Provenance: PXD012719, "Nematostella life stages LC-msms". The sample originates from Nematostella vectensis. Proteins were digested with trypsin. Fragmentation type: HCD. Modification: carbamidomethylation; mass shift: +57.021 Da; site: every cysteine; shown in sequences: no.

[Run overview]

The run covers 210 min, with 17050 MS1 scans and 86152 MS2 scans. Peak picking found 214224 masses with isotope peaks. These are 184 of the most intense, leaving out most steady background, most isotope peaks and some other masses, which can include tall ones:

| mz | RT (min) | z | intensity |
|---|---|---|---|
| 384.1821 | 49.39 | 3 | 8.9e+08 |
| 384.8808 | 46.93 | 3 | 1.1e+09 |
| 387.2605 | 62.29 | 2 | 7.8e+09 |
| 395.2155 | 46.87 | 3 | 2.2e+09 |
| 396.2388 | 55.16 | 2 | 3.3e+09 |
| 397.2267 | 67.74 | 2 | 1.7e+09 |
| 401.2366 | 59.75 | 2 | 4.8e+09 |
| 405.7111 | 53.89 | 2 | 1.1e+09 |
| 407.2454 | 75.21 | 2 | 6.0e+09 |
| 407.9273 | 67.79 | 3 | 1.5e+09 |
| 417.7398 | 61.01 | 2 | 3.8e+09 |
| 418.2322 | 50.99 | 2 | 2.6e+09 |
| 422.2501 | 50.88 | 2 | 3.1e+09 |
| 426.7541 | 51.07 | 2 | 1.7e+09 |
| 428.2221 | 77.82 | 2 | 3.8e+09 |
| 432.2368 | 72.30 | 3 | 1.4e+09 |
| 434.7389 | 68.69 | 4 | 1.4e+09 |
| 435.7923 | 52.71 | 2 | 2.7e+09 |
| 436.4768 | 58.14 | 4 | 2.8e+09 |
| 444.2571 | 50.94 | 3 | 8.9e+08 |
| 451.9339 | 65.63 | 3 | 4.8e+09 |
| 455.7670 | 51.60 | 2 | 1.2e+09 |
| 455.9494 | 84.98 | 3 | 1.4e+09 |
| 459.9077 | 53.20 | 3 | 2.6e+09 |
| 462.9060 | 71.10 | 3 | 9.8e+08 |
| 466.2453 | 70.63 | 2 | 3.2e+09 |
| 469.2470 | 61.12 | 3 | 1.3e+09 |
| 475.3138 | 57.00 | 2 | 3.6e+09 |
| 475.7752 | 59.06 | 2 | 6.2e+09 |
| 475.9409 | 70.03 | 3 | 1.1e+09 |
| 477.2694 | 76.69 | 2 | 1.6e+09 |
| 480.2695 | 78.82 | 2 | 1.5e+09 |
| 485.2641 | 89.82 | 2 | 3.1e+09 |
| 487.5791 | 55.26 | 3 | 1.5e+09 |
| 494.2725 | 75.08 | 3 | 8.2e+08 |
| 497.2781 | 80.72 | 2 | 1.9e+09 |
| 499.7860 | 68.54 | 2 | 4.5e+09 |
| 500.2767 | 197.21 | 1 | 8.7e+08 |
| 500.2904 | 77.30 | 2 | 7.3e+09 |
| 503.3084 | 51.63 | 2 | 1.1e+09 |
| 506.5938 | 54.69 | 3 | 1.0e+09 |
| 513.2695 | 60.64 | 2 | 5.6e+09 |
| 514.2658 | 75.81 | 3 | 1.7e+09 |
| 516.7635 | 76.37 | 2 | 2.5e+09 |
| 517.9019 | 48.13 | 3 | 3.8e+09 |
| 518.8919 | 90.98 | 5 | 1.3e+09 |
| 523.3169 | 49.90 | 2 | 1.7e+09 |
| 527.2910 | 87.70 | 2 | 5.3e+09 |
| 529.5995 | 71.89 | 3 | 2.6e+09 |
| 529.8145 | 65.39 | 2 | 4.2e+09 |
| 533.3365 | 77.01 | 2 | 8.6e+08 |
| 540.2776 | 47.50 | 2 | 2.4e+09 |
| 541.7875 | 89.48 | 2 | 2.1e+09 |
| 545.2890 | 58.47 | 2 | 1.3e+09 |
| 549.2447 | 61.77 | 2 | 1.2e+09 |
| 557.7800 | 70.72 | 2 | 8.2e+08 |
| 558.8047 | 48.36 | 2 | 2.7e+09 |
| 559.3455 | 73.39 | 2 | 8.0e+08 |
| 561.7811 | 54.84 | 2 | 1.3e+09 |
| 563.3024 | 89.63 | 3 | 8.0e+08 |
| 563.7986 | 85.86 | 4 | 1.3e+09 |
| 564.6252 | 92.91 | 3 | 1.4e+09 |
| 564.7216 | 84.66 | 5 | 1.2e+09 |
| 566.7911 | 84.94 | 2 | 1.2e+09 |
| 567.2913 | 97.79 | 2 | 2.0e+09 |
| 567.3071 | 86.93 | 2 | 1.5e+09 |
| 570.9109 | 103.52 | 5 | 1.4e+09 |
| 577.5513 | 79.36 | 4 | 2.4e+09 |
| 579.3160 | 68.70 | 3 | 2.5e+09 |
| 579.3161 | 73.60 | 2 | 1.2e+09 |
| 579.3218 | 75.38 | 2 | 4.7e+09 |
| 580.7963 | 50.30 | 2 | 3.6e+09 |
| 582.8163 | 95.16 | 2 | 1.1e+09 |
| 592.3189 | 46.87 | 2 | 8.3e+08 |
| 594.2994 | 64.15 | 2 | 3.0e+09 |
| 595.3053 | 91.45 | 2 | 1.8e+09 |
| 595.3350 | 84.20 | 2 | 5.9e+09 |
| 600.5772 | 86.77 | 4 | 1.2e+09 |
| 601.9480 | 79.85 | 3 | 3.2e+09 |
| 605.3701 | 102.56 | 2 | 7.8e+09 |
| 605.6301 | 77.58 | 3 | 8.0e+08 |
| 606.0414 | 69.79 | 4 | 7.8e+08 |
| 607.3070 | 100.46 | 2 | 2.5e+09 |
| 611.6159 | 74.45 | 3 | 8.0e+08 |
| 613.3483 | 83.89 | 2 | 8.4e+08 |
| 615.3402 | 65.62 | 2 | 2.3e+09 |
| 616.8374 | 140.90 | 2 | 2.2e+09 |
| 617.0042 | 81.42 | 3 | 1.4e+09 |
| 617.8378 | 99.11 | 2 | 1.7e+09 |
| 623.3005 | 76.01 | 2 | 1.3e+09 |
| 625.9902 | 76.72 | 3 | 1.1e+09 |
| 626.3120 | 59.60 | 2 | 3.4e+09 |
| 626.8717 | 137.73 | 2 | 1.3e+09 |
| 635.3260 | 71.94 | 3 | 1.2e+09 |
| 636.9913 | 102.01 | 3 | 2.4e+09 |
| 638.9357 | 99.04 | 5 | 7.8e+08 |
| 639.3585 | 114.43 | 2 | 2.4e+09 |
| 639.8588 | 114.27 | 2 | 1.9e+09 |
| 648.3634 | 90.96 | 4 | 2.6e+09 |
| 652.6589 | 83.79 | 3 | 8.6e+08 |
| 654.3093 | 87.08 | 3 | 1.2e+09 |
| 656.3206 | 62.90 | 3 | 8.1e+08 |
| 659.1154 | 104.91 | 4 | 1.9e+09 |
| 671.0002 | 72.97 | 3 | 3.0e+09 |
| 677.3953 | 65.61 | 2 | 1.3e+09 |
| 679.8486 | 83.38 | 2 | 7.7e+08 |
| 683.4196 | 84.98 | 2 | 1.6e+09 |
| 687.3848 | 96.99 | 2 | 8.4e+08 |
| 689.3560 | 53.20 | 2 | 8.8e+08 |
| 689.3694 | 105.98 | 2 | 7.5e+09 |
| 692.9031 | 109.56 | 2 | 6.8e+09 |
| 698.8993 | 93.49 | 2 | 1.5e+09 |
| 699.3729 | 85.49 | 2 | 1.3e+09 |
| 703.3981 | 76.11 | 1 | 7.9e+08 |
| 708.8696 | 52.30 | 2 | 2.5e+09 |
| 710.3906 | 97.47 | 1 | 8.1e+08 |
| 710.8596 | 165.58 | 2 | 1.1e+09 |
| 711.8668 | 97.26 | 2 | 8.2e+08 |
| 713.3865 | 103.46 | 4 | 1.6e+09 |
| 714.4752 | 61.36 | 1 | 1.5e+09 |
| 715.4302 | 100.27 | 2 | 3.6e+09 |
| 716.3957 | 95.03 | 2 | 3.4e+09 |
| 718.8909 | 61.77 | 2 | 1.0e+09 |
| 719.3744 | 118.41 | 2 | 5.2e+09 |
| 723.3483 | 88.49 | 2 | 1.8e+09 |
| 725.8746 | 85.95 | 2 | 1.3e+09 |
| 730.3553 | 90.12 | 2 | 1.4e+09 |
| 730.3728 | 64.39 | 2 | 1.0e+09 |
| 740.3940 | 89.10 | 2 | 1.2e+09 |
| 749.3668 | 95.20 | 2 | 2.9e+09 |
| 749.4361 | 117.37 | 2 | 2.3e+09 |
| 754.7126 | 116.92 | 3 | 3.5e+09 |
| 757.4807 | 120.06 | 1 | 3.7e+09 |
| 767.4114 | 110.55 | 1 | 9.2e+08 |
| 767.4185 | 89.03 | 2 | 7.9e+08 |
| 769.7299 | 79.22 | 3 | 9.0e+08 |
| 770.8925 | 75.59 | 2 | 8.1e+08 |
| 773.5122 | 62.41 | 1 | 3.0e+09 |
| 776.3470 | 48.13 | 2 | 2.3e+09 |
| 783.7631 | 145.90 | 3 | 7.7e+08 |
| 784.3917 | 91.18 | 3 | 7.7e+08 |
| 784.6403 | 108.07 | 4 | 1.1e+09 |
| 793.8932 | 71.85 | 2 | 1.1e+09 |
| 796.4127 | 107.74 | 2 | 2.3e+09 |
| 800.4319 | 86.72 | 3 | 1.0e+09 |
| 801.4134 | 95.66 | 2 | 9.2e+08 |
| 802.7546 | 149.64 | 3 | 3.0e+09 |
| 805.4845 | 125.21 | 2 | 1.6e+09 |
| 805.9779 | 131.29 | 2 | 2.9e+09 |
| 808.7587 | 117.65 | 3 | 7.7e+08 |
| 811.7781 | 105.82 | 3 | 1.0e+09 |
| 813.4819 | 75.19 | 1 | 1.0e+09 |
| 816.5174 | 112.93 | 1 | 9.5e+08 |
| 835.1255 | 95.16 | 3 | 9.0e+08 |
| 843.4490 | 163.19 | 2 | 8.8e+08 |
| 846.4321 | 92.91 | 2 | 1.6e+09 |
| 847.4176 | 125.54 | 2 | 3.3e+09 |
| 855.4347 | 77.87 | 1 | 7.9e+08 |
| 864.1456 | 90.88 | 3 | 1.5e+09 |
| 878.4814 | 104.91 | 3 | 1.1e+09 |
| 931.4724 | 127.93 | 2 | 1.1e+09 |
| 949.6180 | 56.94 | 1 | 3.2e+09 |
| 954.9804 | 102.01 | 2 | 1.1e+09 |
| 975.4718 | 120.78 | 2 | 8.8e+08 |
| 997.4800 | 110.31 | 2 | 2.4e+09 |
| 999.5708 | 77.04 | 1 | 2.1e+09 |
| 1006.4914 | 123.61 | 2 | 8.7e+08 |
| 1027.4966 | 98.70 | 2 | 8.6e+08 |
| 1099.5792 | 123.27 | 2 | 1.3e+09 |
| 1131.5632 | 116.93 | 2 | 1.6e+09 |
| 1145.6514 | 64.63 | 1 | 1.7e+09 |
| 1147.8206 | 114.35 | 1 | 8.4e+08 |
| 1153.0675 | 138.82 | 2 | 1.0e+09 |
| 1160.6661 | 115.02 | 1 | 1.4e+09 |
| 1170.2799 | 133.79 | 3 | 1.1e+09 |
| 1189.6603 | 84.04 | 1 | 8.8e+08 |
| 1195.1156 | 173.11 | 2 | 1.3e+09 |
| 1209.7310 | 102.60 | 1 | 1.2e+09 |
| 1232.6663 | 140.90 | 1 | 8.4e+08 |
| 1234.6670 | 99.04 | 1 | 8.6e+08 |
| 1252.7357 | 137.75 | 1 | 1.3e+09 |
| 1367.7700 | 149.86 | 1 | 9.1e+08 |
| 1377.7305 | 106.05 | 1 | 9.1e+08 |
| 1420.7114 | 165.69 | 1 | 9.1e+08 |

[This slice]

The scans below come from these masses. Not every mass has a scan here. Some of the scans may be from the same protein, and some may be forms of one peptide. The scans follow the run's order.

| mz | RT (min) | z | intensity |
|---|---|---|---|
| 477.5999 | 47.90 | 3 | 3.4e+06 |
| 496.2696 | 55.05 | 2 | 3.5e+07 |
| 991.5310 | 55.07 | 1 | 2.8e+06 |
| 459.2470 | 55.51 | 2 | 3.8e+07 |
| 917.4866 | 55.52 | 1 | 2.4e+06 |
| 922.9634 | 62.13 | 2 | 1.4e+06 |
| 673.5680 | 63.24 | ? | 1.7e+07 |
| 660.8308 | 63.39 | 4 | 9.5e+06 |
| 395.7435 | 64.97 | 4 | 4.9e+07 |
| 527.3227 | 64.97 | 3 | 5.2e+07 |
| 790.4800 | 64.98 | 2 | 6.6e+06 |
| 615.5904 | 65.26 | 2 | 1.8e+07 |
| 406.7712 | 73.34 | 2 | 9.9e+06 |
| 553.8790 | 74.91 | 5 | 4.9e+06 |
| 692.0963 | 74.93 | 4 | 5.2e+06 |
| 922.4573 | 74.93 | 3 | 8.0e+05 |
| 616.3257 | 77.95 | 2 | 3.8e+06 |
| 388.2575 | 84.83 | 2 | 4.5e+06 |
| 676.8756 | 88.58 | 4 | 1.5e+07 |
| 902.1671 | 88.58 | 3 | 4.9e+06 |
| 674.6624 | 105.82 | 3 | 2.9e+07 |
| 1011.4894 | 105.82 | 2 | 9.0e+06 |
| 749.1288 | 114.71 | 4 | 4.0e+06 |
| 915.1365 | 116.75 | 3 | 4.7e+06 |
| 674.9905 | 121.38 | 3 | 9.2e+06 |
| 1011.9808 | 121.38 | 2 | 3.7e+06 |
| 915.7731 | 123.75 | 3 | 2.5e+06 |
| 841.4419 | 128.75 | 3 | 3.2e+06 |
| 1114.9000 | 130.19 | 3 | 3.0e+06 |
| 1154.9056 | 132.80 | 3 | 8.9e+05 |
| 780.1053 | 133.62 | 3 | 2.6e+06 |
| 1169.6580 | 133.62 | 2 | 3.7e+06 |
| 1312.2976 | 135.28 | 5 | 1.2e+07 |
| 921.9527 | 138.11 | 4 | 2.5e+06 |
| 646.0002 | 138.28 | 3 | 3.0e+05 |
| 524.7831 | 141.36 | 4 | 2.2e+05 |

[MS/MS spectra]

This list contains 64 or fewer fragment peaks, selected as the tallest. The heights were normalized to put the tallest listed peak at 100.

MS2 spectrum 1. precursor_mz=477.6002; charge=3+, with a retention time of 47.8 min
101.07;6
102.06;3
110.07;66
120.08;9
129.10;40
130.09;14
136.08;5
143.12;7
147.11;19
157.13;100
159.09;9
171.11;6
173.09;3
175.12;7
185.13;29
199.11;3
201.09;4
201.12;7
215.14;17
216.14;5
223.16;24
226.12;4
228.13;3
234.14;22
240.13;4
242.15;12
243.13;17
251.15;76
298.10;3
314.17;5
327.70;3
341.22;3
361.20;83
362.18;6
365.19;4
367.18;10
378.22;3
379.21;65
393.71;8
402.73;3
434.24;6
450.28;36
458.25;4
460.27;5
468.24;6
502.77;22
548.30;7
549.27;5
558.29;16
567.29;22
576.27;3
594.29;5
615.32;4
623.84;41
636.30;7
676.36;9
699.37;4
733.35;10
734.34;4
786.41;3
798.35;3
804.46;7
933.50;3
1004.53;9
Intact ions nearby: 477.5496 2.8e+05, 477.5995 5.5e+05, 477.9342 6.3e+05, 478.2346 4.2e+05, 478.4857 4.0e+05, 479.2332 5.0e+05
Identified fragments:
m/z 147.11: y1
m/z 234.14: y2
m/z 548.30: y5
m/z 676.36: y6
m/z 804.46: y7
m/z 402.73: y7 2+
m/z 933.50: y8
m/z 1004.53: y9
m/z 502.77: y9 2+
m/z 567.29: y10 2+
m/z 623.84: y11 2+
m/z 185.13: b2
m/z 378.22: b7 2+
m/z 129.10: y1-H2O
m/z 130.09: y1-NH3
m/z 216.14: y2-H2O
m/z 458.25: y8-H2O 2+
m/z 558.29: y10-H2O 2+
m/z 615.32: y11-NH3 2+
m/z 157.13: a2
m/z 314.17: internal IEA
m/z 101.07: imm Q
m/z 102.06: imm E
Shortlist: {"AIIEAEKQSQVSK": "99%"}
Protein: Band 7 domain-containing protein (NEMVEDRAFT_v1g140391, A7T0H4)

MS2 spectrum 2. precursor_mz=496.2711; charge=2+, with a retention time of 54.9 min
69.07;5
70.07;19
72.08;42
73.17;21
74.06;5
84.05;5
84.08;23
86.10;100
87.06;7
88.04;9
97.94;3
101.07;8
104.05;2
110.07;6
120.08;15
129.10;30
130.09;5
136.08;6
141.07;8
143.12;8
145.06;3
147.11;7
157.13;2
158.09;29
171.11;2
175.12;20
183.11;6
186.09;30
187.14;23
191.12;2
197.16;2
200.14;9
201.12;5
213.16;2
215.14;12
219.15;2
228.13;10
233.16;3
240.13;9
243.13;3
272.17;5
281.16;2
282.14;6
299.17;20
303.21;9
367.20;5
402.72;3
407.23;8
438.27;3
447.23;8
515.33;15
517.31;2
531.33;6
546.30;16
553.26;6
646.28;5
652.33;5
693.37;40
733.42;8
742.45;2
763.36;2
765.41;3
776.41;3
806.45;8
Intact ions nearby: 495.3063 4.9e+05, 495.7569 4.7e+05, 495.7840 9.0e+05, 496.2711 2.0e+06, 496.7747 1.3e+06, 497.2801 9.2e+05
Identified fragments:
m/z 175.12: y1
m/z 447.23: y4
m/z 546.30: y5
m/z 693.37: y6
m/z 806.45: y7
m/z 186.09: b2
m/z 299.17: b3
m/z 281.16: b3-H2O
m/z 282.14: b3-NH3
m/z 87.06: a1
m/z 158.09: a2
m/z 72.08: imm V
m/z 86.10: imm L/I
m/z 120.08: imm F
Shortlist: {"NAIFVNASR": "99%"}
Protein: Glyoxylate reductase/hydroxypyruvate reductase (NEMVEDRAFT_v1g185114, A7S382)

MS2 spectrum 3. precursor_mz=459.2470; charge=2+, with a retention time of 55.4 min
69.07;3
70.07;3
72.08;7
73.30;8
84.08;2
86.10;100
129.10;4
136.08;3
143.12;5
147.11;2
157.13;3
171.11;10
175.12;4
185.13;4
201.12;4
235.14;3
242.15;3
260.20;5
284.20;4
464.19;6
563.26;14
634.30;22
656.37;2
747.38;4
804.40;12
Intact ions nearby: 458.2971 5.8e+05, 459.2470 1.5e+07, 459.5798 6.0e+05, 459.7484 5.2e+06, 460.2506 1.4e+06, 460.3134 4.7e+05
Identified fragments:
m/z 175.12: y1
m/z 464.19: y3
m/z 563.26: y4
m/z 634.30: y5
m/z 747.38: y6
m/z 804.40: y7
m/z 171.11: b2
m/z 284.20: b3
m/z 143.12: a2
m/z 157.13: internal IA-CO
m/z 185.13: internal IA
m/z 242.15: internal GIA
m/z 72.08: imm V
m/z 86.10: imm L/I
Shortlist: {"IGIAVCER": "99%"}
Protein: Glyoxylate reductase/hydroxypyruvate reductase (NEMVEDRAFT_v1g185114, A7S382)

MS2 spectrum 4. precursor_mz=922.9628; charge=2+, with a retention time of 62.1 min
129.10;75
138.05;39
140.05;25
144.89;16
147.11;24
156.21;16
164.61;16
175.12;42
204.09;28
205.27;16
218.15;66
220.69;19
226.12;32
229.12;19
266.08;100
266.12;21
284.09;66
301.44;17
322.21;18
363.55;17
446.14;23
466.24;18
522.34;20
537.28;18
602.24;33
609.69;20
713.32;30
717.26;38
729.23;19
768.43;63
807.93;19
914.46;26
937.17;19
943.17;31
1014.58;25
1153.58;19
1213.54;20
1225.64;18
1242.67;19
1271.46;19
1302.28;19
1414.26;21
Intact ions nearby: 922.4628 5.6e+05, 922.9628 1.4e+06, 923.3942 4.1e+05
Identified fragments:
m/z 147.11: y1
m/z 218.15: y2
m/z 768.43: y7
m/z 1014.58: y9
m/z 1242.67: y11
m/z 602.24: b5
m/z 717.26: b6
m/z 1213.54: b10
m/z 129.10: y1-H2O
m/z 1225.64: y11-NH3
Shortlist: {"DDNKEDIFVHQTAIAK picked at isotope +1": "90%"}
Protein: CSD domain-containing protein (NEMVEDRAFT_v1g104083, A7S475)

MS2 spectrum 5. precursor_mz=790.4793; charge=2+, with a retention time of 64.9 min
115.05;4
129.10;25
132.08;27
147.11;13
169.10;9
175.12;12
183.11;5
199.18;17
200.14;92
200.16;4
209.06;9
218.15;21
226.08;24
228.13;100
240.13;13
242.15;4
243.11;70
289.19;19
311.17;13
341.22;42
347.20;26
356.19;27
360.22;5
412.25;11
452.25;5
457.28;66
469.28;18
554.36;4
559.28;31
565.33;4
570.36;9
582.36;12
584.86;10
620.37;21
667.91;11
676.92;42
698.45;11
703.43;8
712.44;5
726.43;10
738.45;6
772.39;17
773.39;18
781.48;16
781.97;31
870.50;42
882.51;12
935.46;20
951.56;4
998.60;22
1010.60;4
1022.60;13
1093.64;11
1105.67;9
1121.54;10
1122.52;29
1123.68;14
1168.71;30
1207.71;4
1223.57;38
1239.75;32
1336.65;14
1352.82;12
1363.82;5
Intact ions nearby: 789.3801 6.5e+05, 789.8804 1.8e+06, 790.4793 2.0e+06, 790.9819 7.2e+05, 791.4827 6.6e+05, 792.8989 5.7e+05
Identified fragments:
m/z 147.11: y1
m/z 218.15: y2
m/z 289.19: y3
m/z 360.22: y4
m/z 457.28: y5
m/z 570.36: y6
m/z 698.45: y7
m/z 870.50: y9
m/z 998.60: y10
m/z 1168.71: y12
m/z 584.86: y12 2+
m/z 1239.75: y13
m/z 620.37: y13 2+
m/z 1352.82: y14
m/z 676.92: y14 2+
m/z 228.13: b2
m/z 341.22: b3
m/z 412.25: b4
m/z 469.28: b5
m/z 582.36: b6
m/z 882.51: b9
m/z 1010.60: b10
m/z 1123.68: b11
m/z 129.10: y1-H2O
m/z 667.91: y14-H2O 2+
m/z 452.25: b5-NH3
m/z 565.33: b6-NH3
m/z 1105.67: b11-H2O
m/z 200.14: a2
m/z 554.36: a6
m/z 781.48: p-H2O 2+
m/z 781.97: p-NH3 2+
m/z 169.10: internal PA
m/z 240.13: internal PAA
m/z 242.15: internal LAG
m/z 311.17: internal PAAA
Shortlist: {"NILAGLKGDKLPAAAK": "99%"}
Protein: Glyoxylate reductase/hydroxypyruvate reductase (NEMVEDRAFT_v1g185114, A7S382)

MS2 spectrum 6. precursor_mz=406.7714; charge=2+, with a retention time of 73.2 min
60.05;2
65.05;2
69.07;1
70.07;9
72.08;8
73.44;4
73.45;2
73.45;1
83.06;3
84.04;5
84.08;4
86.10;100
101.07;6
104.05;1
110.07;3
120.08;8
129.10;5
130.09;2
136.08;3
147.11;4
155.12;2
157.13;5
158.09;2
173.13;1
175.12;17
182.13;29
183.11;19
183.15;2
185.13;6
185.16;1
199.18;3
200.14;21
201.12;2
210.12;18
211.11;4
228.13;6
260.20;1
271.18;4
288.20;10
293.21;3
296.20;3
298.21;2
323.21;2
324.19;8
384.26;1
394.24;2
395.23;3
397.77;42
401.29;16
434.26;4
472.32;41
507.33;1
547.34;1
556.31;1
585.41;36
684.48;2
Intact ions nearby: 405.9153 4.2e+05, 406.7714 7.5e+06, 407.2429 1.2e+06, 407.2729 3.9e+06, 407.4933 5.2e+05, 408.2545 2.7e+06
Identified fragments:
m/z 175.12: y1
m/z 288.20: y2
m/z 401.29: y3
m/z 472.32: y4
m/z 585.41: y5
m/z 293.21: y5 2+
m/z 684.48: y6
m/z 228.13: b2
m/z 158.09: y1-NH3
m/z 271.18: y2-NH3
m/z 384.26: y3-NH3
m/z 210.12: b2-H2O
m/z 211.11: b2-NH3
m/z 323.21: b3-H2O
m/z 324.19: b3-NH3
m/z 394.24: b4-H2O
m/z 395.23: b4-NH3
m/z 507.33: b5-H2O
m/z 101.07: a1
m/z 200.14: a2
m/z 397.77: p-H2O 2+
m/z 157.13: internal IA-CO
m/z 185.13: internal IA
m/z 298.21: internal IAL
m/z 72.08: imm V
m/z 84.04: imm Q-NH3
m/z 86.10: imm L/I
Shortlist: {"QVIALLR": "99%"}
Protein: Ribulose-phosphate 3-epimerase (NEMVEDRAFT_v1g158372, A7RGK6)

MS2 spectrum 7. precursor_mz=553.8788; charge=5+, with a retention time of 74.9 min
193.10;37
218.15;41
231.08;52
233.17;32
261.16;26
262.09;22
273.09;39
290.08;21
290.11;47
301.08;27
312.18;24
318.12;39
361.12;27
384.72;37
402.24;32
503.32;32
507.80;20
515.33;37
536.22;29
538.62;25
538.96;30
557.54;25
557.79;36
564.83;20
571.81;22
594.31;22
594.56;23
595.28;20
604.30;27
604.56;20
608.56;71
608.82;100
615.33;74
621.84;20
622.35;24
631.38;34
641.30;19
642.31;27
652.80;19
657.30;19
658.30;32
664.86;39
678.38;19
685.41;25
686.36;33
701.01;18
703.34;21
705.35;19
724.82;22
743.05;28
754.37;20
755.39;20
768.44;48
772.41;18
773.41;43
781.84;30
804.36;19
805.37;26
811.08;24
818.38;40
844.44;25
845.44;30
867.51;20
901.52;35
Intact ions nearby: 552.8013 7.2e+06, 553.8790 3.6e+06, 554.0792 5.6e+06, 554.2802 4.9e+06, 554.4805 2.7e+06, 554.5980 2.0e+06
Identified fragments:
m/z 218.15: y2
m/z 503.32: y5
m/z 631.38: y6
m/z 768.44: y7
m/z 384.72: y7 2+
m/z 867.51: y8
m/z 507.80: y9 2+
m/z 621.84: y11 2+
m/z 686.36: y12 2+
m/z 538.62: y14 3+
m/z 705.35: y18 3+
m/z 743.05: y19 3+
m/z 811.08: y21 3+
m/z 538.96: y14 3+ isotope
m/z 622.35: y11 2+ isotope
Shortlist: {"NGYGFINRDDNKEDIFVHQTAIAK": "99%"}
Protein: CSD domain-containing protein (NEMVEDRAFT_v1g104083, A7S475)

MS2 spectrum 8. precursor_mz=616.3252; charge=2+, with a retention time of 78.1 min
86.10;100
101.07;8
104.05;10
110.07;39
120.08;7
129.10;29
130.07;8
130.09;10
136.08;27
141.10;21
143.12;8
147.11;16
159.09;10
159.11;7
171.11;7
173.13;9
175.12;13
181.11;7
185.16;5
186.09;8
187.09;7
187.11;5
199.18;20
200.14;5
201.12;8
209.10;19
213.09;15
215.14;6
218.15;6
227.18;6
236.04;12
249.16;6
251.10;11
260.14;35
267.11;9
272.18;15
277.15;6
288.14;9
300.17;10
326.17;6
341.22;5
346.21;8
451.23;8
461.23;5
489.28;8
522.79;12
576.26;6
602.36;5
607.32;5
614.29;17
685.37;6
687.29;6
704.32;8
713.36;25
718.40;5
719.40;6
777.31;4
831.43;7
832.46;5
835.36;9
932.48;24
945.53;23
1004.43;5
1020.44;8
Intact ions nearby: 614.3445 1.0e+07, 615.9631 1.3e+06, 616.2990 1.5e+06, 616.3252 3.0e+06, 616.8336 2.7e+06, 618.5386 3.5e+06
Identified fragments:
m/z 147.11: y1
m/z 209.10: b2
m/z 129.10: y1-H2O
m/z 130.09: y1-NH3
m/z 181.11: a2
m/z 607.32: p-H2O 2+
m/z 86.10: imm L/I
m/z 110.07: imm H
m/z 120.08: imm F
Shortlist: {"HAIFCLLTEK": "55%", "LWTGGLDNTVR": "15%", "something unlisted": "30%"}
Protein: Glyoxylate reductase/hydroxypyruvate reductase (NEMVEDRAFT_v1g185114, A7S382), if the peptide is right

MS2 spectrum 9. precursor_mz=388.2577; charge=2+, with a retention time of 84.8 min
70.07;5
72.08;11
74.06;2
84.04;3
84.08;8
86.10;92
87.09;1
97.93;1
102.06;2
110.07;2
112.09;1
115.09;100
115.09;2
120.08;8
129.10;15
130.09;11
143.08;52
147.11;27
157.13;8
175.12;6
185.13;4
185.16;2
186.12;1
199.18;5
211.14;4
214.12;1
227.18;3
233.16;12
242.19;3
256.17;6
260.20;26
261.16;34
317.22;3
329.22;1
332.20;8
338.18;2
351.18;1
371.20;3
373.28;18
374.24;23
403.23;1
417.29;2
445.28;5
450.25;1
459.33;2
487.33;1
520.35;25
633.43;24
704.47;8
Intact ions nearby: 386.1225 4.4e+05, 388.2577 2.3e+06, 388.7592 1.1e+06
Identified fragments:
m/z 147.11: y1
m/z 260.20: y2
m/z 373.28: y3
m/z 520.35: y4
m/z 633.43: y5
m/z 317.22: y5 2+
m/z 704.47: y6
m/z 143.08: b2
m/z 256.17: b3
m/z 403.23: b4
m/z 129.10: y1-H2O
m/z 130.09: y1-NH3
m/z 242.19: y2-H2O
m/z 115.09: a2
m/z 157.13: internal AL-CO
m/z 185.13: internal AL
m/z 199.18: internal LI-CO
m/z 227.18: internal LI
m/z 233.16: internal LF-CO
m/z 261.16: internal LF
m/z 332.20: internal ALF
m/z 374.24: internal LFL
m/z 445.28: internal ALFL
m/z 487.33: internal LFLI
m/z 84.08: imm K-NH3
m/z 86.10: imm L/I
m/z 120.08: imm F
Shortlist: {"AALFLIK": "99%"}
Protein: Cysteine synthase 1 (NEMVEDRAFT_v1g118014, A7SH12)

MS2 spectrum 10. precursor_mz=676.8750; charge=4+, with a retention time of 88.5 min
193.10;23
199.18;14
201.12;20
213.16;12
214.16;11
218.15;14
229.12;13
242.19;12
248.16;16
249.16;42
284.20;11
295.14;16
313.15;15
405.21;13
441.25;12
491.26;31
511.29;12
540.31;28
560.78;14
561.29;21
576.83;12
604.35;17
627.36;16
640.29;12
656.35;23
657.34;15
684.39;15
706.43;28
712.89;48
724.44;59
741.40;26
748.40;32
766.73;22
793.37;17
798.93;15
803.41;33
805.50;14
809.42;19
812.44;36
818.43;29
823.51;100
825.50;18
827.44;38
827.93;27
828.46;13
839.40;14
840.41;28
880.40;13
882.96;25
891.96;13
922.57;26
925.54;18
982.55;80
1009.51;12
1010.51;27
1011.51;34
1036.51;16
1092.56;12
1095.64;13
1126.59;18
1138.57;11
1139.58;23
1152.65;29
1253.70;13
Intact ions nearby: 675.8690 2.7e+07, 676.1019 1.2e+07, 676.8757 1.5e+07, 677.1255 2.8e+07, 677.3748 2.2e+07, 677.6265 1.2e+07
Identified fragments:
m/z 218.15: y2
m/z 491.26: y4
m/z 604.35: y5
m/z 741.40: y6
m/z 812.44: y7
m/z 982.55: y9
m/z 1095.64: y10
m/z 1152.65: y11
m/z 576.83: y11 2+
m/z 1253.70: y12
m/z 627.36: y12 2+
m/z 712.89: y14 2+
m/z 748.40: y15 2+
m/z 798.93: y16 2+
m/z 827.44: y17 2+
m/z 891.96: y18 2+
m/z 284.20: b3
m/z 724.44: b8
m/z 823.51: b9
m/z 922.57: b10
m/z 201.12: y2-NH3
m/z 818.43: y17-H2O 2+
m/z 882.96: y18-H2O 2+
m/z 706.43: b8-H2O
m/z 229.12: internal VE
m/z 242.19: internal LK
m/z 313.15: internal PGGT
m/z 511.29: internal PGGTVV
Shortlist: {"GLLKPGGTVVEGTAGNTGIGLAHICLAK": "99%"}
Protein: Cysteine synthase 1 (NEMVEDRAFT_v1g118014, A7SH12)

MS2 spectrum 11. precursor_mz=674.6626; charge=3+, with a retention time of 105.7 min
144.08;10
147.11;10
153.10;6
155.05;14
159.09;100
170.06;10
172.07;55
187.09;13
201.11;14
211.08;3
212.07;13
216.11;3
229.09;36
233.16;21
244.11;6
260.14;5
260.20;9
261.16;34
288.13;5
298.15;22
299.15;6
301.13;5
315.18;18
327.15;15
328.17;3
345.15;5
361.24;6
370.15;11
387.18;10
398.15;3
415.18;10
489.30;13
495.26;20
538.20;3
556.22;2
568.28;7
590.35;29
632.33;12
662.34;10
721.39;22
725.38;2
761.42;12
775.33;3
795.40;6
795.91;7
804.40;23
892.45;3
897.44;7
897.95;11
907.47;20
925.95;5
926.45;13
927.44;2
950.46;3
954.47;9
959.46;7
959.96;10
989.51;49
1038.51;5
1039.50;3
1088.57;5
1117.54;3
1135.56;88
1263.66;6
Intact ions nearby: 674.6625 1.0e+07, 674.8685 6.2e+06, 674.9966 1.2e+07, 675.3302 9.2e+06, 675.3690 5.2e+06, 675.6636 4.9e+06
Identified fragments:
m/z 147.11: y1
m/z 260.20: y2
m/z 361.24: y3
m/z 489.30: y5
m/z 590.35: y6
m/z 721.39: y7
m/z 907.47: y8
m/z 1038.51: y9
m/z 1135.56: y10
m/z 568.28: y10 2+
m/z 1263.66: y11
m/z 632.33: y11 2+
m/z 725.38: y12 2+
m/z 804.40: y14 2+
m/z 897.44: y15 2+
m/z 925.95: y16 2+
m/z 954.47: y17 2+
m/z 172.07: b2
m/z 229.09: b3
m/z 415.18: b4
m/z 1117.54: y10-H2O
m/z 795.40: y14-H2O 2+
m/z 155.05: b2-NH3
m/z 211.08: b3-H2O
m/z 212.07: b3-NH3
m/z 398.15: b4-NH3
m/z 144.08: a2
m/z 387.18: a4
m/z 216.11: internal GW-CO
m/z 244.11: internal GW
m/z 260.14: internal TW-CO
m/z 288.13: internal TW
m/z 301.13: internal GGW
m/z 315.18: internal WK
m/z 327.15: internal WGT-H2O
m/z 345.15: internal WGT
m/z 159.09: imm W
m/z 795.91: y14-H2O 2+ isotope
m/z 897.95: y15 2+ isotope
Shortlist: {"NGGWGTWKPMWMTGATLK": "99%"}
Protein: Glyoxylate reductase/hydroxypyruvate reductase (NEMVEDRAFT_v1g185114, A7S382)
Likely interfering peptide: FLVPMVIESTGR (2+, m/z 674.87): b2 261.16, y6 662.34, y7 761.42, y8 892.45, y9 989.51

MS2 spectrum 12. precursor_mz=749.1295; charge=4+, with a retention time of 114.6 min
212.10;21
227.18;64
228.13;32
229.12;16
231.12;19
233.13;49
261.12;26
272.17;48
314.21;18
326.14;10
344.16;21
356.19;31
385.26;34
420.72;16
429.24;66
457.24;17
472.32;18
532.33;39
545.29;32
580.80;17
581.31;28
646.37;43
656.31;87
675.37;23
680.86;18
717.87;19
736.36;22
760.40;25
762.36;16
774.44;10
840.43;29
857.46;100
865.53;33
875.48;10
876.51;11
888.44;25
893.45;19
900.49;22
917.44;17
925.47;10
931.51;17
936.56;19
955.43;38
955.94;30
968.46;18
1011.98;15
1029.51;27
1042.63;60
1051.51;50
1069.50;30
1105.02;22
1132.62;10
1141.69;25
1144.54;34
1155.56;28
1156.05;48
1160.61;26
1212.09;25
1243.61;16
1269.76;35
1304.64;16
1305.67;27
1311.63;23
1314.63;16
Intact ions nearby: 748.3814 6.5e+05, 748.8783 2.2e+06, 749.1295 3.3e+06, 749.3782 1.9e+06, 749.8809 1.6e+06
Identified fragments:
m/z 272.17: y2
m/z 385.26: y3
m/z 532.33: y4
m/z 646.37: y5
m/z 760.40: y6
m/z 857.46: y7
m/z 429.24: y7 2+
m/z 1029.51: y9
m/z 1144.54: y10
m/z 1243.61: y11
m/z 1314.63: y12
m/z 1011.98: y18 2+
m/z 1105.02: y20 2+
m/z 1155.56: y21 2+
m/z 1212.09: y22 2+
m/z 227.18: b2
m/z 314.21: b3
m/z 1304.64: b25 2+
m/z 840.43: y7-NH3
m/z 420.72: y7-NH3 2+
m/z 326.14: internal PNN
m/z 344.16: internal SAGQ
Shortlist: {"LLSAGQLTDALSHYHAAVDGDPNNFLPR picked at isotope +1": "90%", "LLSAGQ(deam)LTDALSHYHAAVDGDPNNFLPR": "5%"}
Protein: J domain-containing protein (NEMVEDRAFT_v1g174406, A7SUB0)

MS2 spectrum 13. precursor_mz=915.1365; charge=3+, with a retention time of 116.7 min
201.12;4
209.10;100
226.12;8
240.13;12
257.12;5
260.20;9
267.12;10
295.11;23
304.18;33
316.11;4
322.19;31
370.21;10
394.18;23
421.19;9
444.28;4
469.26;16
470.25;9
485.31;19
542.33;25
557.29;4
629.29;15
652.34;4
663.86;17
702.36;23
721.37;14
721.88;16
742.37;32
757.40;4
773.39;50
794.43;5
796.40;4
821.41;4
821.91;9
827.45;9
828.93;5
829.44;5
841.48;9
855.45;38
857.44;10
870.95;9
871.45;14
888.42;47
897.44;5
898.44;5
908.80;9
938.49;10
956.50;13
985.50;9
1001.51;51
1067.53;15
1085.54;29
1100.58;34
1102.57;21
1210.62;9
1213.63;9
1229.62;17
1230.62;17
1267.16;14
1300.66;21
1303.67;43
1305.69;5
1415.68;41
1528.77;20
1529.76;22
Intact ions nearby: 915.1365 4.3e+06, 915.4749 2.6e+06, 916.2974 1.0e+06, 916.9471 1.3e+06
Identified fragments:
m/z 260.20: y2
m/z 485.31: y4
m/z 542.33: y5
m/z 702.36: y6
m/z 773.39: y7
m/z 888.42: y8
m/z 1001.51: y9
m/z 1100.58: y10
m/z 1229.62: y11
m/z 1300.66: y12
m/z 1415.68: y13
m/z 1528.77: y14
m/z 828.93: y15 2+
m/z 1210.62: y21 2+
m/z 1267.16: y22 2+
m/z 209.10: b2
m/z 322.19: b3
m/z 469.26: b4
m/z 629.29: b5
m/z 742.37: b6
m/z 855.45: b7
m/z 956.50: b8
m/z 1085.54: b9
m/z 1213.63: b10
m/z 663.86: b11 2+
m/z 721.37: b12 2+
m/z 821.41: b14 2+
m/z 870.95: b15 2+
m/z 304.18: b3-H2O
m/z 938.49: b8-H2O
m/z 1067.53: b9-H2O
m/z 908.80: p-NH3 3+
m/z 226.12: internal PQ
m/z 316.11: internal DAE
m/z 421.19: internal IFC
m/z 721.88: b12 2+ isotope
m/z 821.91: b14 2+ isotope
m/z 829.44: y15 2+ isotope
m/z 1230.62: y11 isotope
m/z 1529.76: y14 isotope
Shortlist: {"HAIFCLLTEKIDAEVLDACGPQLK picked at isotope +2": "99%"}
Protein: Glyoxylate reductase/hydroxypyruvate reductase (NEMVEDRAFT_v1g185114, A7S382)

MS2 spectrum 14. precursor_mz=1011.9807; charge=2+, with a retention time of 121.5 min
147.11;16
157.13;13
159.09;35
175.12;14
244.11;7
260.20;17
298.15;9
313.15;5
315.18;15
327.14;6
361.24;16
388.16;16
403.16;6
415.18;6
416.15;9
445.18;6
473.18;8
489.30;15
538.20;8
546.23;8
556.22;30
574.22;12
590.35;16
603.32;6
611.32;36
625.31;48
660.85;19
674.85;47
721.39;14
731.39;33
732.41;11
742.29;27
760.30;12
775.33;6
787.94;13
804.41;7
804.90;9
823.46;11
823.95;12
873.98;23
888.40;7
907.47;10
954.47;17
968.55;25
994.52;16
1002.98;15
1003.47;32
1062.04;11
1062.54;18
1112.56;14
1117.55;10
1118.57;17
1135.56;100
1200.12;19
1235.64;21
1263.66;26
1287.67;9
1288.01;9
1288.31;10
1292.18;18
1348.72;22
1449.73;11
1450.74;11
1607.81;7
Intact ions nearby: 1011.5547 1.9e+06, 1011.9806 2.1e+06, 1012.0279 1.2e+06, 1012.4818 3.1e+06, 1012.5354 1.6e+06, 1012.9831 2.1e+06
Compared with scan 11, the neutral mass is about 0.98 Da heavier. The peaks in common include that scan's y5, y6, y7, y8, y10, y11, y14 2+ and y17 2+. Moved by the same mass: scan 11's b4 to 416.15.
Identified fragments:
m/z 147.11: y1
m/z 260.20: y2
m/z 361.24: y3
m/z 489.30: y5
m/z 590.35: y6
m/z 721.39: y7
m/z 907.47: y8
m/z 1135.56: y10
m/z 1263.66: y11
m/z 1449.73: y12
m/z 1607.81: y14
m/z 804.41: y14 2+
m/z 954.47: y17 2+
m/z 416.15: b4
m/z 473.18: b5
m/z 574.22: b6
m/z 760.30: b7
m/z 888.40: b8
m/z 1117.55: y10-H2O
m/z 556.22: b6-H2O
m/z 742.29: b7-H2O
m/z 388.16: a4
m/z 445.18: a5
m/z 546.23: a6
m/z 1002.98: p-H2O 2+
m/z 1003.47: p-NH3 2+
m/z 244.11: internal GW
m/z 315.18: internal WK
m/z 415.18: internal PMW
m/z 159.09: imm W
m/z 1450.74: y12 isotope
Shortlist: {"N(deam)GGWGTWKPMWMTGATLK": "99%"}
Protein: Glyoxylate reductase/hydroxypyruvate reductase (NEMVEDRAFT_v1g185114, A7S382)

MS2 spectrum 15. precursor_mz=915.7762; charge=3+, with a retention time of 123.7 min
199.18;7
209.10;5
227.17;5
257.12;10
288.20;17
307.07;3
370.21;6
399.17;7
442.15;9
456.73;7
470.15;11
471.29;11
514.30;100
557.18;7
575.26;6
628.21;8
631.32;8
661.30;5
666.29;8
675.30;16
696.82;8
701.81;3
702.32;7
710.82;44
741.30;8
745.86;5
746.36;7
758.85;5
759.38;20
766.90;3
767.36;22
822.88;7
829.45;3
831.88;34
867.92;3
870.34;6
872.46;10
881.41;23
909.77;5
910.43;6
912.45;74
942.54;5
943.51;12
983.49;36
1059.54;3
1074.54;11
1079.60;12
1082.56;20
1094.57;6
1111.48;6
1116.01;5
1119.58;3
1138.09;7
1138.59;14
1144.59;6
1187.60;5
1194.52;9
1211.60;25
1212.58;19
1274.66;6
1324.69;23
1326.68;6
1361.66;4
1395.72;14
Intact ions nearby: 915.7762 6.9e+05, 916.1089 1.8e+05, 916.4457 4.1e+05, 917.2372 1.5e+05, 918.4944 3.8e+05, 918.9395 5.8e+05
Identified fragments:
m/z 288.20: y2
m/z 514.30: y4
m/z 912.45: y7
m/z 456.73: y7 2+
m/z 983.49: y8
m/z 1082.56: y9
m/z 1211.60: y10
m/z 1324.69: y11
m/z 1395.72: y12
m/z 766.90: y13 2+
m/z 1094.57: y19 2+
m/z 1138.09: y20 2+
m/z 470.15: b4
m/z 557.18: b5
m/z 628.21: b6
m/z 741.30: b7
m/z 870.34: b8
m/z 1111.48: b10
m/z 675.30: b12 2+
m/z 710.82: b13 2+
m/z 767.36: b14 2+
m/z 831.88: b15 2+
m/z 881.41: b16 2+
m/z 1116.01: b20 2+
m/z 1194.52: b11-H2O
m/z 666.29: b12-H2O 2+
m/z 701.81: b13-H2O 2+
m/z 758.85: b14-NH3 2+
m/z 822.88: b15-H2O 2+
m/z 442.15: a4
m/z 909.77: p-NH3 3+
m/z 209.10: internal HA
m/z 1138.59: y20 2+ isotope
Shortlist: {"GDCHSAIEQLTHAIEVAPWDPELR picked at isotope +1": "99%"}
Protein: J domain-containing protein (NEMVEDRAFT_v1g174406, A7SUB0)

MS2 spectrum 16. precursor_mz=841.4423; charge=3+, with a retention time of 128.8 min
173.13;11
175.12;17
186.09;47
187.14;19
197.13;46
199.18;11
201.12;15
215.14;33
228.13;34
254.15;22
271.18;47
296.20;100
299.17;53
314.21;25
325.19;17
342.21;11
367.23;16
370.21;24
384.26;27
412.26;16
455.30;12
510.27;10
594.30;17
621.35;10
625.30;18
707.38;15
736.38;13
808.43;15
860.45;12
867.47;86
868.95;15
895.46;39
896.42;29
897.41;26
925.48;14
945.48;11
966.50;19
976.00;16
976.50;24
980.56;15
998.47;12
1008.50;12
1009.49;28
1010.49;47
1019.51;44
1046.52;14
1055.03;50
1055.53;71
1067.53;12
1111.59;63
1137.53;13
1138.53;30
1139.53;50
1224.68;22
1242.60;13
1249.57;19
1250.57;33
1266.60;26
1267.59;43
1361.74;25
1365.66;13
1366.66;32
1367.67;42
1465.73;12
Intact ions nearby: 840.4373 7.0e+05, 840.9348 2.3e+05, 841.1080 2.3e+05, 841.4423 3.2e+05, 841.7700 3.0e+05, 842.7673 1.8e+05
Identified fragments:
m/z 175.12: y1
m/z 510.27: y4
m/z 867.47: y7
m/z 980.56: y8
m/z 1111.59: y9
m/z 1224.68: y10
m/z 1361.74: y11
m/z 925.48: y16 2+
m/z 976.00: y17 2+
m/z 1019.51: y18 2+
m/z 1055.03: y19 2+
m/z 186.09: b3
m/z 299.17: b4
m/z 412.26: b5
m/z 1046.52: y19-NH3 2+
m/z 271.18: a4
m/z 384.26: a5
m/z 976.50: y17 2+ isotope
m/z 1055.53: y19 2+ isotope
Shortlist: {"GGALLASTNGPGYHIMIPFITSFR picked at isotope +2": "99%"}
Protein: Band 7 domain-containing protein (NEMVEDRAFT_v1g140391, A7T0H4)

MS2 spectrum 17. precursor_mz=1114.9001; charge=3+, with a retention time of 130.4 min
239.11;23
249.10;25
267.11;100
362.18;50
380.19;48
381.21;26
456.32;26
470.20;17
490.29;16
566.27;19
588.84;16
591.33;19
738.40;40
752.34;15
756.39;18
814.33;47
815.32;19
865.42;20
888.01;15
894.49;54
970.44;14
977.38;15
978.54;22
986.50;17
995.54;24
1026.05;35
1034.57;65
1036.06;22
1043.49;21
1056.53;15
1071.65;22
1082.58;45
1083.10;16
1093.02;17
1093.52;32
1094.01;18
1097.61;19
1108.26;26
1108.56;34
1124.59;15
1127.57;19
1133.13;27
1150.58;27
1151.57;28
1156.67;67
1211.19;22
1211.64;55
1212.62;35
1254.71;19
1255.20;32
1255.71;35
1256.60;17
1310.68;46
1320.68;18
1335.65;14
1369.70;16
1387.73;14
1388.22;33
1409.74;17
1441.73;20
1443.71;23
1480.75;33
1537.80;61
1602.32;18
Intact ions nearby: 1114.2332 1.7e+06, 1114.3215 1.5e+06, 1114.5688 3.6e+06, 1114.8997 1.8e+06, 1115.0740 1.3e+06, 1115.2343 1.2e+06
Identified fragments:
m/z 456.32: y4
m/z 1156.67: y11
m/z 1043.49: b18 2+
m/z 1093.02: b19 2+
m/z 1480.75: b13-H2O
m/z 1108.56: p-NH3 3+
m/z 1093.52: b19 2+ isotope
Shortlist: {"LLQCGADYLHLDVMDGHFVPNLTFGAPLVK picked at isotope +2": "50%", "something unlisted": "50%"}
Protein: Ribulose-phosphate 3-epimerase (NEMVEDRAFT_v1g158372, A7RGK6), if the peptide is right

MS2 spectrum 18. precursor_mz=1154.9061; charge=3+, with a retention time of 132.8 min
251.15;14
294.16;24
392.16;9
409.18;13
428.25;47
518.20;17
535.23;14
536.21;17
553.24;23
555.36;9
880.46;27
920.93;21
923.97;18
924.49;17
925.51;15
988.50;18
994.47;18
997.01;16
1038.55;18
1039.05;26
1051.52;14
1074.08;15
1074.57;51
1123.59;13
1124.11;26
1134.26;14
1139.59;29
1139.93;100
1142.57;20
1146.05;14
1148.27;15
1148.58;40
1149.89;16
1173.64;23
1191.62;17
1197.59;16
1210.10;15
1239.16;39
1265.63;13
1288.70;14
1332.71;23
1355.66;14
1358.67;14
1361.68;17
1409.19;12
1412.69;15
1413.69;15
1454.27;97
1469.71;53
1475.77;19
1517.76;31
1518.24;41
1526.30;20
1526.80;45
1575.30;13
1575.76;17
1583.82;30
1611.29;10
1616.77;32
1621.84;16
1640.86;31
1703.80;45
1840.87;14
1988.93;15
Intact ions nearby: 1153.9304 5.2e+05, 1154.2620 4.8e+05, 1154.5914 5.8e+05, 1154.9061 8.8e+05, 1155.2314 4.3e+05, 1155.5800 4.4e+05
Identified fragments: none made
Shortlist: unknown

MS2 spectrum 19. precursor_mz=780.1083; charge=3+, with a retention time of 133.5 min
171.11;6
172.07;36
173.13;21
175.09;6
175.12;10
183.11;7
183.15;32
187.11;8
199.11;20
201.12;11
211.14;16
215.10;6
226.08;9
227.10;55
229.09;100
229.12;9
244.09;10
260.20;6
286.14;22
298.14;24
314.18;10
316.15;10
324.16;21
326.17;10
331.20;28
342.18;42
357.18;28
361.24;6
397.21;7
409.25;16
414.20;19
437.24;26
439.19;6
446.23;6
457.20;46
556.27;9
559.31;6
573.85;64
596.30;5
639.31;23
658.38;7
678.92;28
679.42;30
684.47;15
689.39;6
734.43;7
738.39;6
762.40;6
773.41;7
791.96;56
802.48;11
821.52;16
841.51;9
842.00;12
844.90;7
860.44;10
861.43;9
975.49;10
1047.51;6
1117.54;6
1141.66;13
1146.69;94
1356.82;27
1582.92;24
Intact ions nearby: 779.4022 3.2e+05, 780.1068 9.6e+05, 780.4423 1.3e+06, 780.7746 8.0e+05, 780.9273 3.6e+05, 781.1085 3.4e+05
Identified fragments:
m/z 260.20: y2
m/z 361.24: y3
m/z 684.47: y6
m/z 821.52: y7
m/z 1146.69: y10
m/z 573.85: y10 2+
m/z 1356.82: y12
m/z 678.92: y12 2+
m/z 1582.92: y14
m/z 791.96: y14 2+
m/z 841.51: y15 2+
m/z 172.07: b2
m/z 229.09: b3
m/z 342.18: b4
m/z 457.20: b5
m/z 556.27: b6
m/z 734.43: y13-H2O 2+
m/z 439.19: b5-H2O
m/z 639.31: b7-H2O
m/z 314.18: a4
m/z 171.11: internal GL
m/z 173.13: internal VT-CO
m/z 183.11: internal VT-H2O
m/z 183.15: internal PI-CO
m/z 187.11: internal DV-CO
m/z 199.11: internal PE-CO
m/z 201.12: internal VT
m/z 211.14: internal PI
m/z 215.10: internal DV
m/z 227.10: internal PE
m/z 229.12: internal LD
m/z 286.14: internal GLD
m/z 298.14: internal DVT-H2O
m/z 316.15: internal DVT
m/z 324.16: internal PEP
m/z 326.17: internal VPE
m/z 357.18: internal AGLD
m/z 437.24: internal PEPI
m/z 679.42: y12 2+ isotope
Shortlist: {"(carb)-GAGLDVTVPEPIPLDHPLLTLK": "90%"}
Protein: Glyoxylate reductase/hydroxypyruvate reductase (NEMVEDRAFT_v1g185114, A7S382)

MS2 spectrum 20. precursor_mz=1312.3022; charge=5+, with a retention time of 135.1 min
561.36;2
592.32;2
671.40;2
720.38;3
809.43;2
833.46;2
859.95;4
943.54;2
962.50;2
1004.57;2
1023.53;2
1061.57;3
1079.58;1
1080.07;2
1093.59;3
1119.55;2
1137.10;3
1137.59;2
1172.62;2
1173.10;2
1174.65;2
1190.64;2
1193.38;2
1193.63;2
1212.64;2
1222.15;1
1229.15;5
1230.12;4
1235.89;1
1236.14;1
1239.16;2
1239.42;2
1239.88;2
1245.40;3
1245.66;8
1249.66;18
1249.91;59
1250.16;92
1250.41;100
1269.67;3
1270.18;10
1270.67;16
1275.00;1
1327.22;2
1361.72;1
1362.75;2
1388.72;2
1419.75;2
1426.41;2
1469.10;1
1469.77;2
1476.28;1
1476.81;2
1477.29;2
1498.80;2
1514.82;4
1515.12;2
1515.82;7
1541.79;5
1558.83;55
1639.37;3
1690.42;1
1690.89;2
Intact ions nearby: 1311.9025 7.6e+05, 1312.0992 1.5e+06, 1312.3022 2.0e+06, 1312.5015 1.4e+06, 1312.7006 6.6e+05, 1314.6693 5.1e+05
Identified fragments: none made
Shortlist: unidentified

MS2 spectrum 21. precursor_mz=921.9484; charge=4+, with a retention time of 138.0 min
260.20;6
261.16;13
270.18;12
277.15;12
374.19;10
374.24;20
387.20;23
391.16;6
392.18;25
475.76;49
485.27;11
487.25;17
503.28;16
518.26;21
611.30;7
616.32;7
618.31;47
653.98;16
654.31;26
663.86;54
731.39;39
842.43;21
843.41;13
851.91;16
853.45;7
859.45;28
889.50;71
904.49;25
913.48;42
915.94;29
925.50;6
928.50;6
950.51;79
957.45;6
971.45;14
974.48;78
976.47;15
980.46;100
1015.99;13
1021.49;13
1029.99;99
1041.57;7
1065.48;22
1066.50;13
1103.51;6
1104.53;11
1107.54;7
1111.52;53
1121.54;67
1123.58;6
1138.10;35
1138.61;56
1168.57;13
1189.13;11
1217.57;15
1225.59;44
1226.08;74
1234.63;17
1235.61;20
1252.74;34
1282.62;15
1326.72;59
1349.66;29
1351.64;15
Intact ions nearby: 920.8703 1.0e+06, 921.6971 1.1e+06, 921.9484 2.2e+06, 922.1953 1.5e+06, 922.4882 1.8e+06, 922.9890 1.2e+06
Identified fragments:
m/z 260.20: y2
m/z 374.24: y3
m/z 503.28: y4
m/z 618.31: y5
m/z 731.39: y6
m/z 859.45: y7
m/z 974.48: y8
m/z 1121.54: y9
m/z 1234.63: y10
m/z 1349.66: y11
m/z 374.19: b3
m/z 616.32: b5
m/z 1351.64: b11
m/z 851.91: b14 2+
m/z 915.94: b15 2+
m/z 980.46: b16 2+
m/z 653.98: b16 3+
m/z 1029.99: b17 2+
m/z 1111.52: b18 2+
m/z 1225.59: b20 2+
m/z 485.27: y4-H2O
m/z 842.43: y7-NH3
m/z 957.45: y8-NH3
m/z 1104.53: y9-NH3
m/z 843.41: b14-NH3 2+
m/z 971.45: b16-H2O 2+
m/z 1021.49: b17-NH3 2+
m/z 277.15: internal YI
m/z 391.16: internal FDQ
m/z 392.18: internal EVY
m/z 654.31: b16 3+ isotope
m/z 1226.08: b20 2+ isotope
Shortlist: {"VHHELNQFCSVHTLQEVYIDLFDQIDENLK picked at isotope +1": "99%"}
Protein: Band 7 domain-containing protein (NEMVEDRAFT_v1g140391, A7T0H4)

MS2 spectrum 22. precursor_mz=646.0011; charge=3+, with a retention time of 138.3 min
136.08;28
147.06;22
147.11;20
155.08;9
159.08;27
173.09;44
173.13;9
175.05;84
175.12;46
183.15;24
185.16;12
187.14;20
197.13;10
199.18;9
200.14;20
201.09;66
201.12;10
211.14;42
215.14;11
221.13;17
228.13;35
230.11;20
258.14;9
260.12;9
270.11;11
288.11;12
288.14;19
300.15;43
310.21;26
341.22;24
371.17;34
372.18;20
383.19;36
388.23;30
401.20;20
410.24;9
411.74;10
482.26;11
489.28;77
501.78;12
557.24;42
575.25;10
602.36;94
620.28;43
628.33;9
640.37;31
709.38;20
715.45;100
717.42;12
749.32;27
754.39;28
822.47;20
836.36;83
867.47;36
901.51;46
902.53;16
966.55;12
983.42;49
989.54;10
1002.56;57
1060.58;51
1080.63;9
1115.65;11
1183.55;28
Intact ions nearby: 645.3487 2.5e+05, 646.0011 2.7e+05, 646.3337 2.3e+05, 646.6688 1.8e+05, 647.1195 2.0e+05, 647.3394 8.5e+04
Identified fragments:
m/z 147.11: y1
m/z 620.28: y5
m/z 749.32: y6
m/z 836.36: y7
m/z 983.42: y8
m/z 1183.55: y10
m/z 201.09: b2
m/z 300.15: b3
m/z 640.37: b6
m/z 258.14: y2-NH3
m/z 372.18: y3-NH3
m/z 822.47: b8-H2O
m/z 173.09: a2
m/z 341.22: internal INL
Shortlist: {"AEVINLLSLFSECANQK": "99%"}
Protein: EF-hand domain-containing protein (NEMVEDRAFT_v1g235777, A7SPM7)

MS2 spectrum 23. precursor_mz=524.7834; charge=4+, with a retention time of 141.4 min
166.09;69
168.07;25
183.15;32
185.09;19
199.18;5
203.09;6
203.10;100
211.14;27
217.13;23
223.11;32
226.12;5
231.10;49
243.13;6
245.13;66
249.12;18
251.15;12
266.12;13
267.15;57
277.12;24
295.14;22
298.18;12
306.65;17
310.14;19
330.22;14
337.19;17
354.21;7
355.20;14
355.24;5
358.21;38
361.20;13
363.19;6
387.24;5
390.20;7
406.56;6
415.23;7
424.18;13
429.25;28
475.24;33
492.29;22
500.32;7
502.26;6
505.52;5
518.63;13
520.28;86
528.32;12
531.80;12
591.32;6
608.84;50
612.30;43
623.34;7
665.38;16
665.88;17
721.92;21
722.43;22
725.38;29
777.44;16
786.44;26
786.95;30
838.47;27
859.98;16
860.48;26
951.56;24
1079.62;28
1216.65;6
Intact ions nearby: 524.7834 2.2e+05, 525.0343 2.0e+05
Identified fragments:
m/z 361.20: y2
m/z 475.24: y3
m/z 612.30: y4
m/z 306.65: y4 2+
m/z 725.38: y5
m/z 363.19: y5 2+
m/z 838.47: y6
m/z 951.56: y7
m/z 1079.62: y8
m/z 1216.65: y9
m/z 608.84: y9 2+
m/z 665.38: y10 2+
m/z 721.92: y11 2+
m/z 786.44: y12 2+
m/z 859.98: y13 2+
m/z 231.10: b2
m/z 531.80: y8-NH3 2+
m/z 777.44: y12-H2O 2+
m/z 203.10: a2
m/z 520.28: p-H2O 4+
m/z 243.13: internal EL
m/z 249.12: internal EF-CO
m/z 251.15: internal LH
m/z 266.12: internal HQ
m/z 267.15: internal FF-CO
m/z 277.12: internal EF
m/z 295.14: internal FF
m/z 355.24: internal QLL
m/z 390.20: internal FEL
m/z 424.18: internal EFF
m/z 492.29: internal LLHQ
m/z 665.88: y10 2+ isotope
m/z 722.43: y11 2+ isotope
m/z 786.95: y12 2+ isotope
m/z 860.48: y13 2+ isotope
Shortlist: {"TEFFELLHQLLLHNWR": "99%"}
Protein: Importin N-terminal domain-containing protein (NEMVEDRAFT_v1g205085, A7S0X1)

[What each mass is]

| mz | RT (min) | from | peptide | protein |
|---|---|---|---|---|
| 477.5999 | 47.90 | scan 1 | AIIEAEKQSQVSK | Band 7 domain-containing protein (A7T0H4) |
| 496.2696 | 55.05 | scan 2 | NAIFVNASR | Glyoxylate reductase/hydroxypyruvate reductase (A7S382) |
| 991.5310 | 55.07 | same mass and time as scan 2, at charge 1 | NAIFVNASR | Glyoxylate reductase/hydroxypyruvate reductase (A7S382) |
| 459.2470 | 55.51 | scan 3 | IGIAVCER | Glyoxylate reductase/hydroxypyruvate reductase (A7S382) |
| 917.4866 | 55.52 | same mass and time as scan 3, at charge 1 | IGIAVCER | Glyoxylate reductase/hydroxypyruvate reductase (A7S382) |
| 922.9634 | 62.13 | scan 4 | DDNKEDIFVHQTAIAK picked at isotope +1 | CSD domain-containing protein (A7S475) |
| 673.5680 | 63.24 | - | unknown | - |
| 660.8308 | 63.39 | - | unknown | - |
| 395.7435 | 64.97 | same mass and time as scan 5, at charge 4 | NILAGLKGDKLPAAAK | Glyoxylate reductase/hydroxypyruvate reductase (A7S382) |
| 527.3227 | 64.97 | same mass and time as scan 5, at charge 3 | NILAGLKGDKLPAAAK | Glyoxylate reductase/hydroxypyruvate reductase (A7S382) |
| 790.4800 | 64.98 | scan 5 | NILAGLKGDKLPAAAK | Glyoxylate reductase/hydroxypyruvate reductase (A7S382) |
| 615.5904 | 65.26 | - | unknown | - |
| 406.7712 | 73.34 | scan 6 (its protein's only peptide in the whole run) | QVIALLR | Ribulose-phosphate 3-epimerase (A7RGK6) (rests on one peptide) |
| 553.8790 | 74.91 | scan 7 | NGYGFINRDDNKEDIFVHQTAIAK | CSD domain-containing protein (A7S475) |
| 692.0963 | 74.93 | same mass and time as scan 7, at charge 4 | NGYGFINRDDNKEDIFVHQTAIAK | CSD domain-containing protein (A7S475) |
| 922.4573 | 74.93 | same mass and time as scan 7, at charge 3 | NGYGFINRDDNKEDIFVHQTAIAK | CSD domain-containing protein (A7S475) |
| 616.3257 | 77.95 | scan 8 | HAIFCLLTEK (uncertain) | Glyoxylate reductase/hydroxypyruvate reductase (A7S382), if the peptide is right |
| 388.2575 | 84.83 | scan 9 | AALFLIK | Cysteine synthase 1 (A7SH12) |
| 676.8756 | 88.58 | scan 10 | GLLKPGGTVVEGTAGNTGIGLAHICLAK | Cysteine synthase 1 (A7SH12) |
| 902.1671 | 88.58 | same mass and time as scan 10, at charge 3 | GLLKPGGTVVEGTAGNTGIGLAHICLAK | Cysteine synthase 1 (A7SH12) |
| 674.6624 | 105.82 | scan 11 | NGGWGTWKPMWMTGATLK | Glyoxylate reductase/hydroxypyruvate reductase (A7S382) |
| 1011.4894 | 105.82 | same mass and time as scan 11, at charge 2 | NGGWGTWKPMWMTGATLK | Glyoxylate reductase/hydroxypyruvate reductase (A7S382) |
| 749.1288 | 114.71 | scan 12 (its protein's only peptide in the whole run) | LLSAGQLTDALSHYHAAVDGDPNNFLPR picked at isotope +1 | J domain-containing protein (A7SUB0) (rests on one peptide) |
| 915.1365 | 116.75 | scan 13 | HAIFCLLTEKIDAEVLDACGPQLK picked at isotope +2 | Glyoxylate reductase/hydroxypyruvate reductase (A7S382) |
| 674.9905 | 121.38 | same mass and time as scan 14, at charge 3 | N(deam)GGWGTWKPMWMTGATLK | Glyoxylate reductase/hydroxypyruvate reductase (A7S382) |
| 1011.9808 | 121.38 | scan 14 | N(deam)GGWGTWKPMWMTGATLK | Glyoxylate reductase/hydroxypyruvate reductase (A7S382) |
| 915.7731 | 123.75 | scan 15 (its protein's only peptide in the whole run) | GDCHSAIEQLTHAIEVAPWDPELR picked at isotope +1 | J domain-containing protein (A7SUB0) (rests on one peptide) |
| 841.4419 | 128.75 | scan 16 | GGALLASTNGPGYHIMIPFITSFR picked at isotope +2 | Band 7 domain-containing protein (A7T0H4) |
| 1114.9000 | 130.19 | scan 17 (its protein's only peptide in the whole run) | LLQCGADYLHLDVMDGHFVPNLTFGAPLVK picked at isotope +2 (only a guess) | Ribulose-phosphate 3-epimerase (A7RGK6), if the peptide is right (rests on one peptide) |
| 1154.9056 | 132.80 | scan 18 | unknown | - |
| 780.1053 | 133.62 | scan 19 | (carb)-GAGLDVTVPEPIPLDHPLLTLK | Glyoxylate reductase/hydroxypyruvate reductase (A7S382) |
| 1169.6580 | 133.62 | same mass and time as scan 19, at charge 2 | (carb)-GAGLDVTVPEPIPLDHPLLTLK | Glyoxylate reductase/hydroxypyruvate reductase (A7S382) |
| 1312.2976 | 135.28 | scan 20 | unknown | - |
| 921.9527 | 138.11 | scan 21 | VHHELNQFCSVHTLQEVYIDLFDQIDENLK picked at isotope +1 | Band 7 domain-containing protein (A7T0H4) |
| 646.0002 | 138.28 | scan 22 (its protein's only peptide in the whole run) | AEVINLLSLFSECANQK | EF-hand domain-containing protein (A7SPM7) (rests on one peptide) |
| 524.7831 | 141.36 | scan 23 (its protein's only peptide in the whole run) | TEFFELLHQLLLHNWR | Importin N-terminal domain-containing protein (A7S0X1) (rests on one peptide) |

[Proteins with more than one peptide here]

- Scans 1, 16 and 21: 3 peptides of Band 7 domain-containing protein (NEMVEDRAFT_v1g140391, A7T0H4). These scans cover residues 36-59, 121-150 and 215-227 of its 321 residues.
- Scans 2, 3, 5, 11, 13, 14 and 19: 6 peptides of Glyoxylate reductase/hydroxypyruvate reductase (NEMVEDRAFT_v1g185114, A7S382). These scans cover residues 48-71, 130-147, 159-166, 232-240, 260-281 and 307-322 of its 323 residues. Scan 8 may belong here too.
- Scans 4 and 7: 2 peptides of CSD domain-containing protein (NEMVEDRAFT_v1g104083, A7S475). These scans cover residues 19-42 of its 98 residues.
- Scans 9 and 10: 2 peptides of Cysteine synthase 1 (NEMVEDRAFT_v1g118014, A7SH12). These scans cover residues 43-49 and 55-82 of its 206 residues.
- Scans 12 and 15: 2 peptides of J domain-containing protein (NEMVEDRAFT_v1g174406, A7SUB0). These scans cover residues 5-32 and 123-146 of its 449 residues.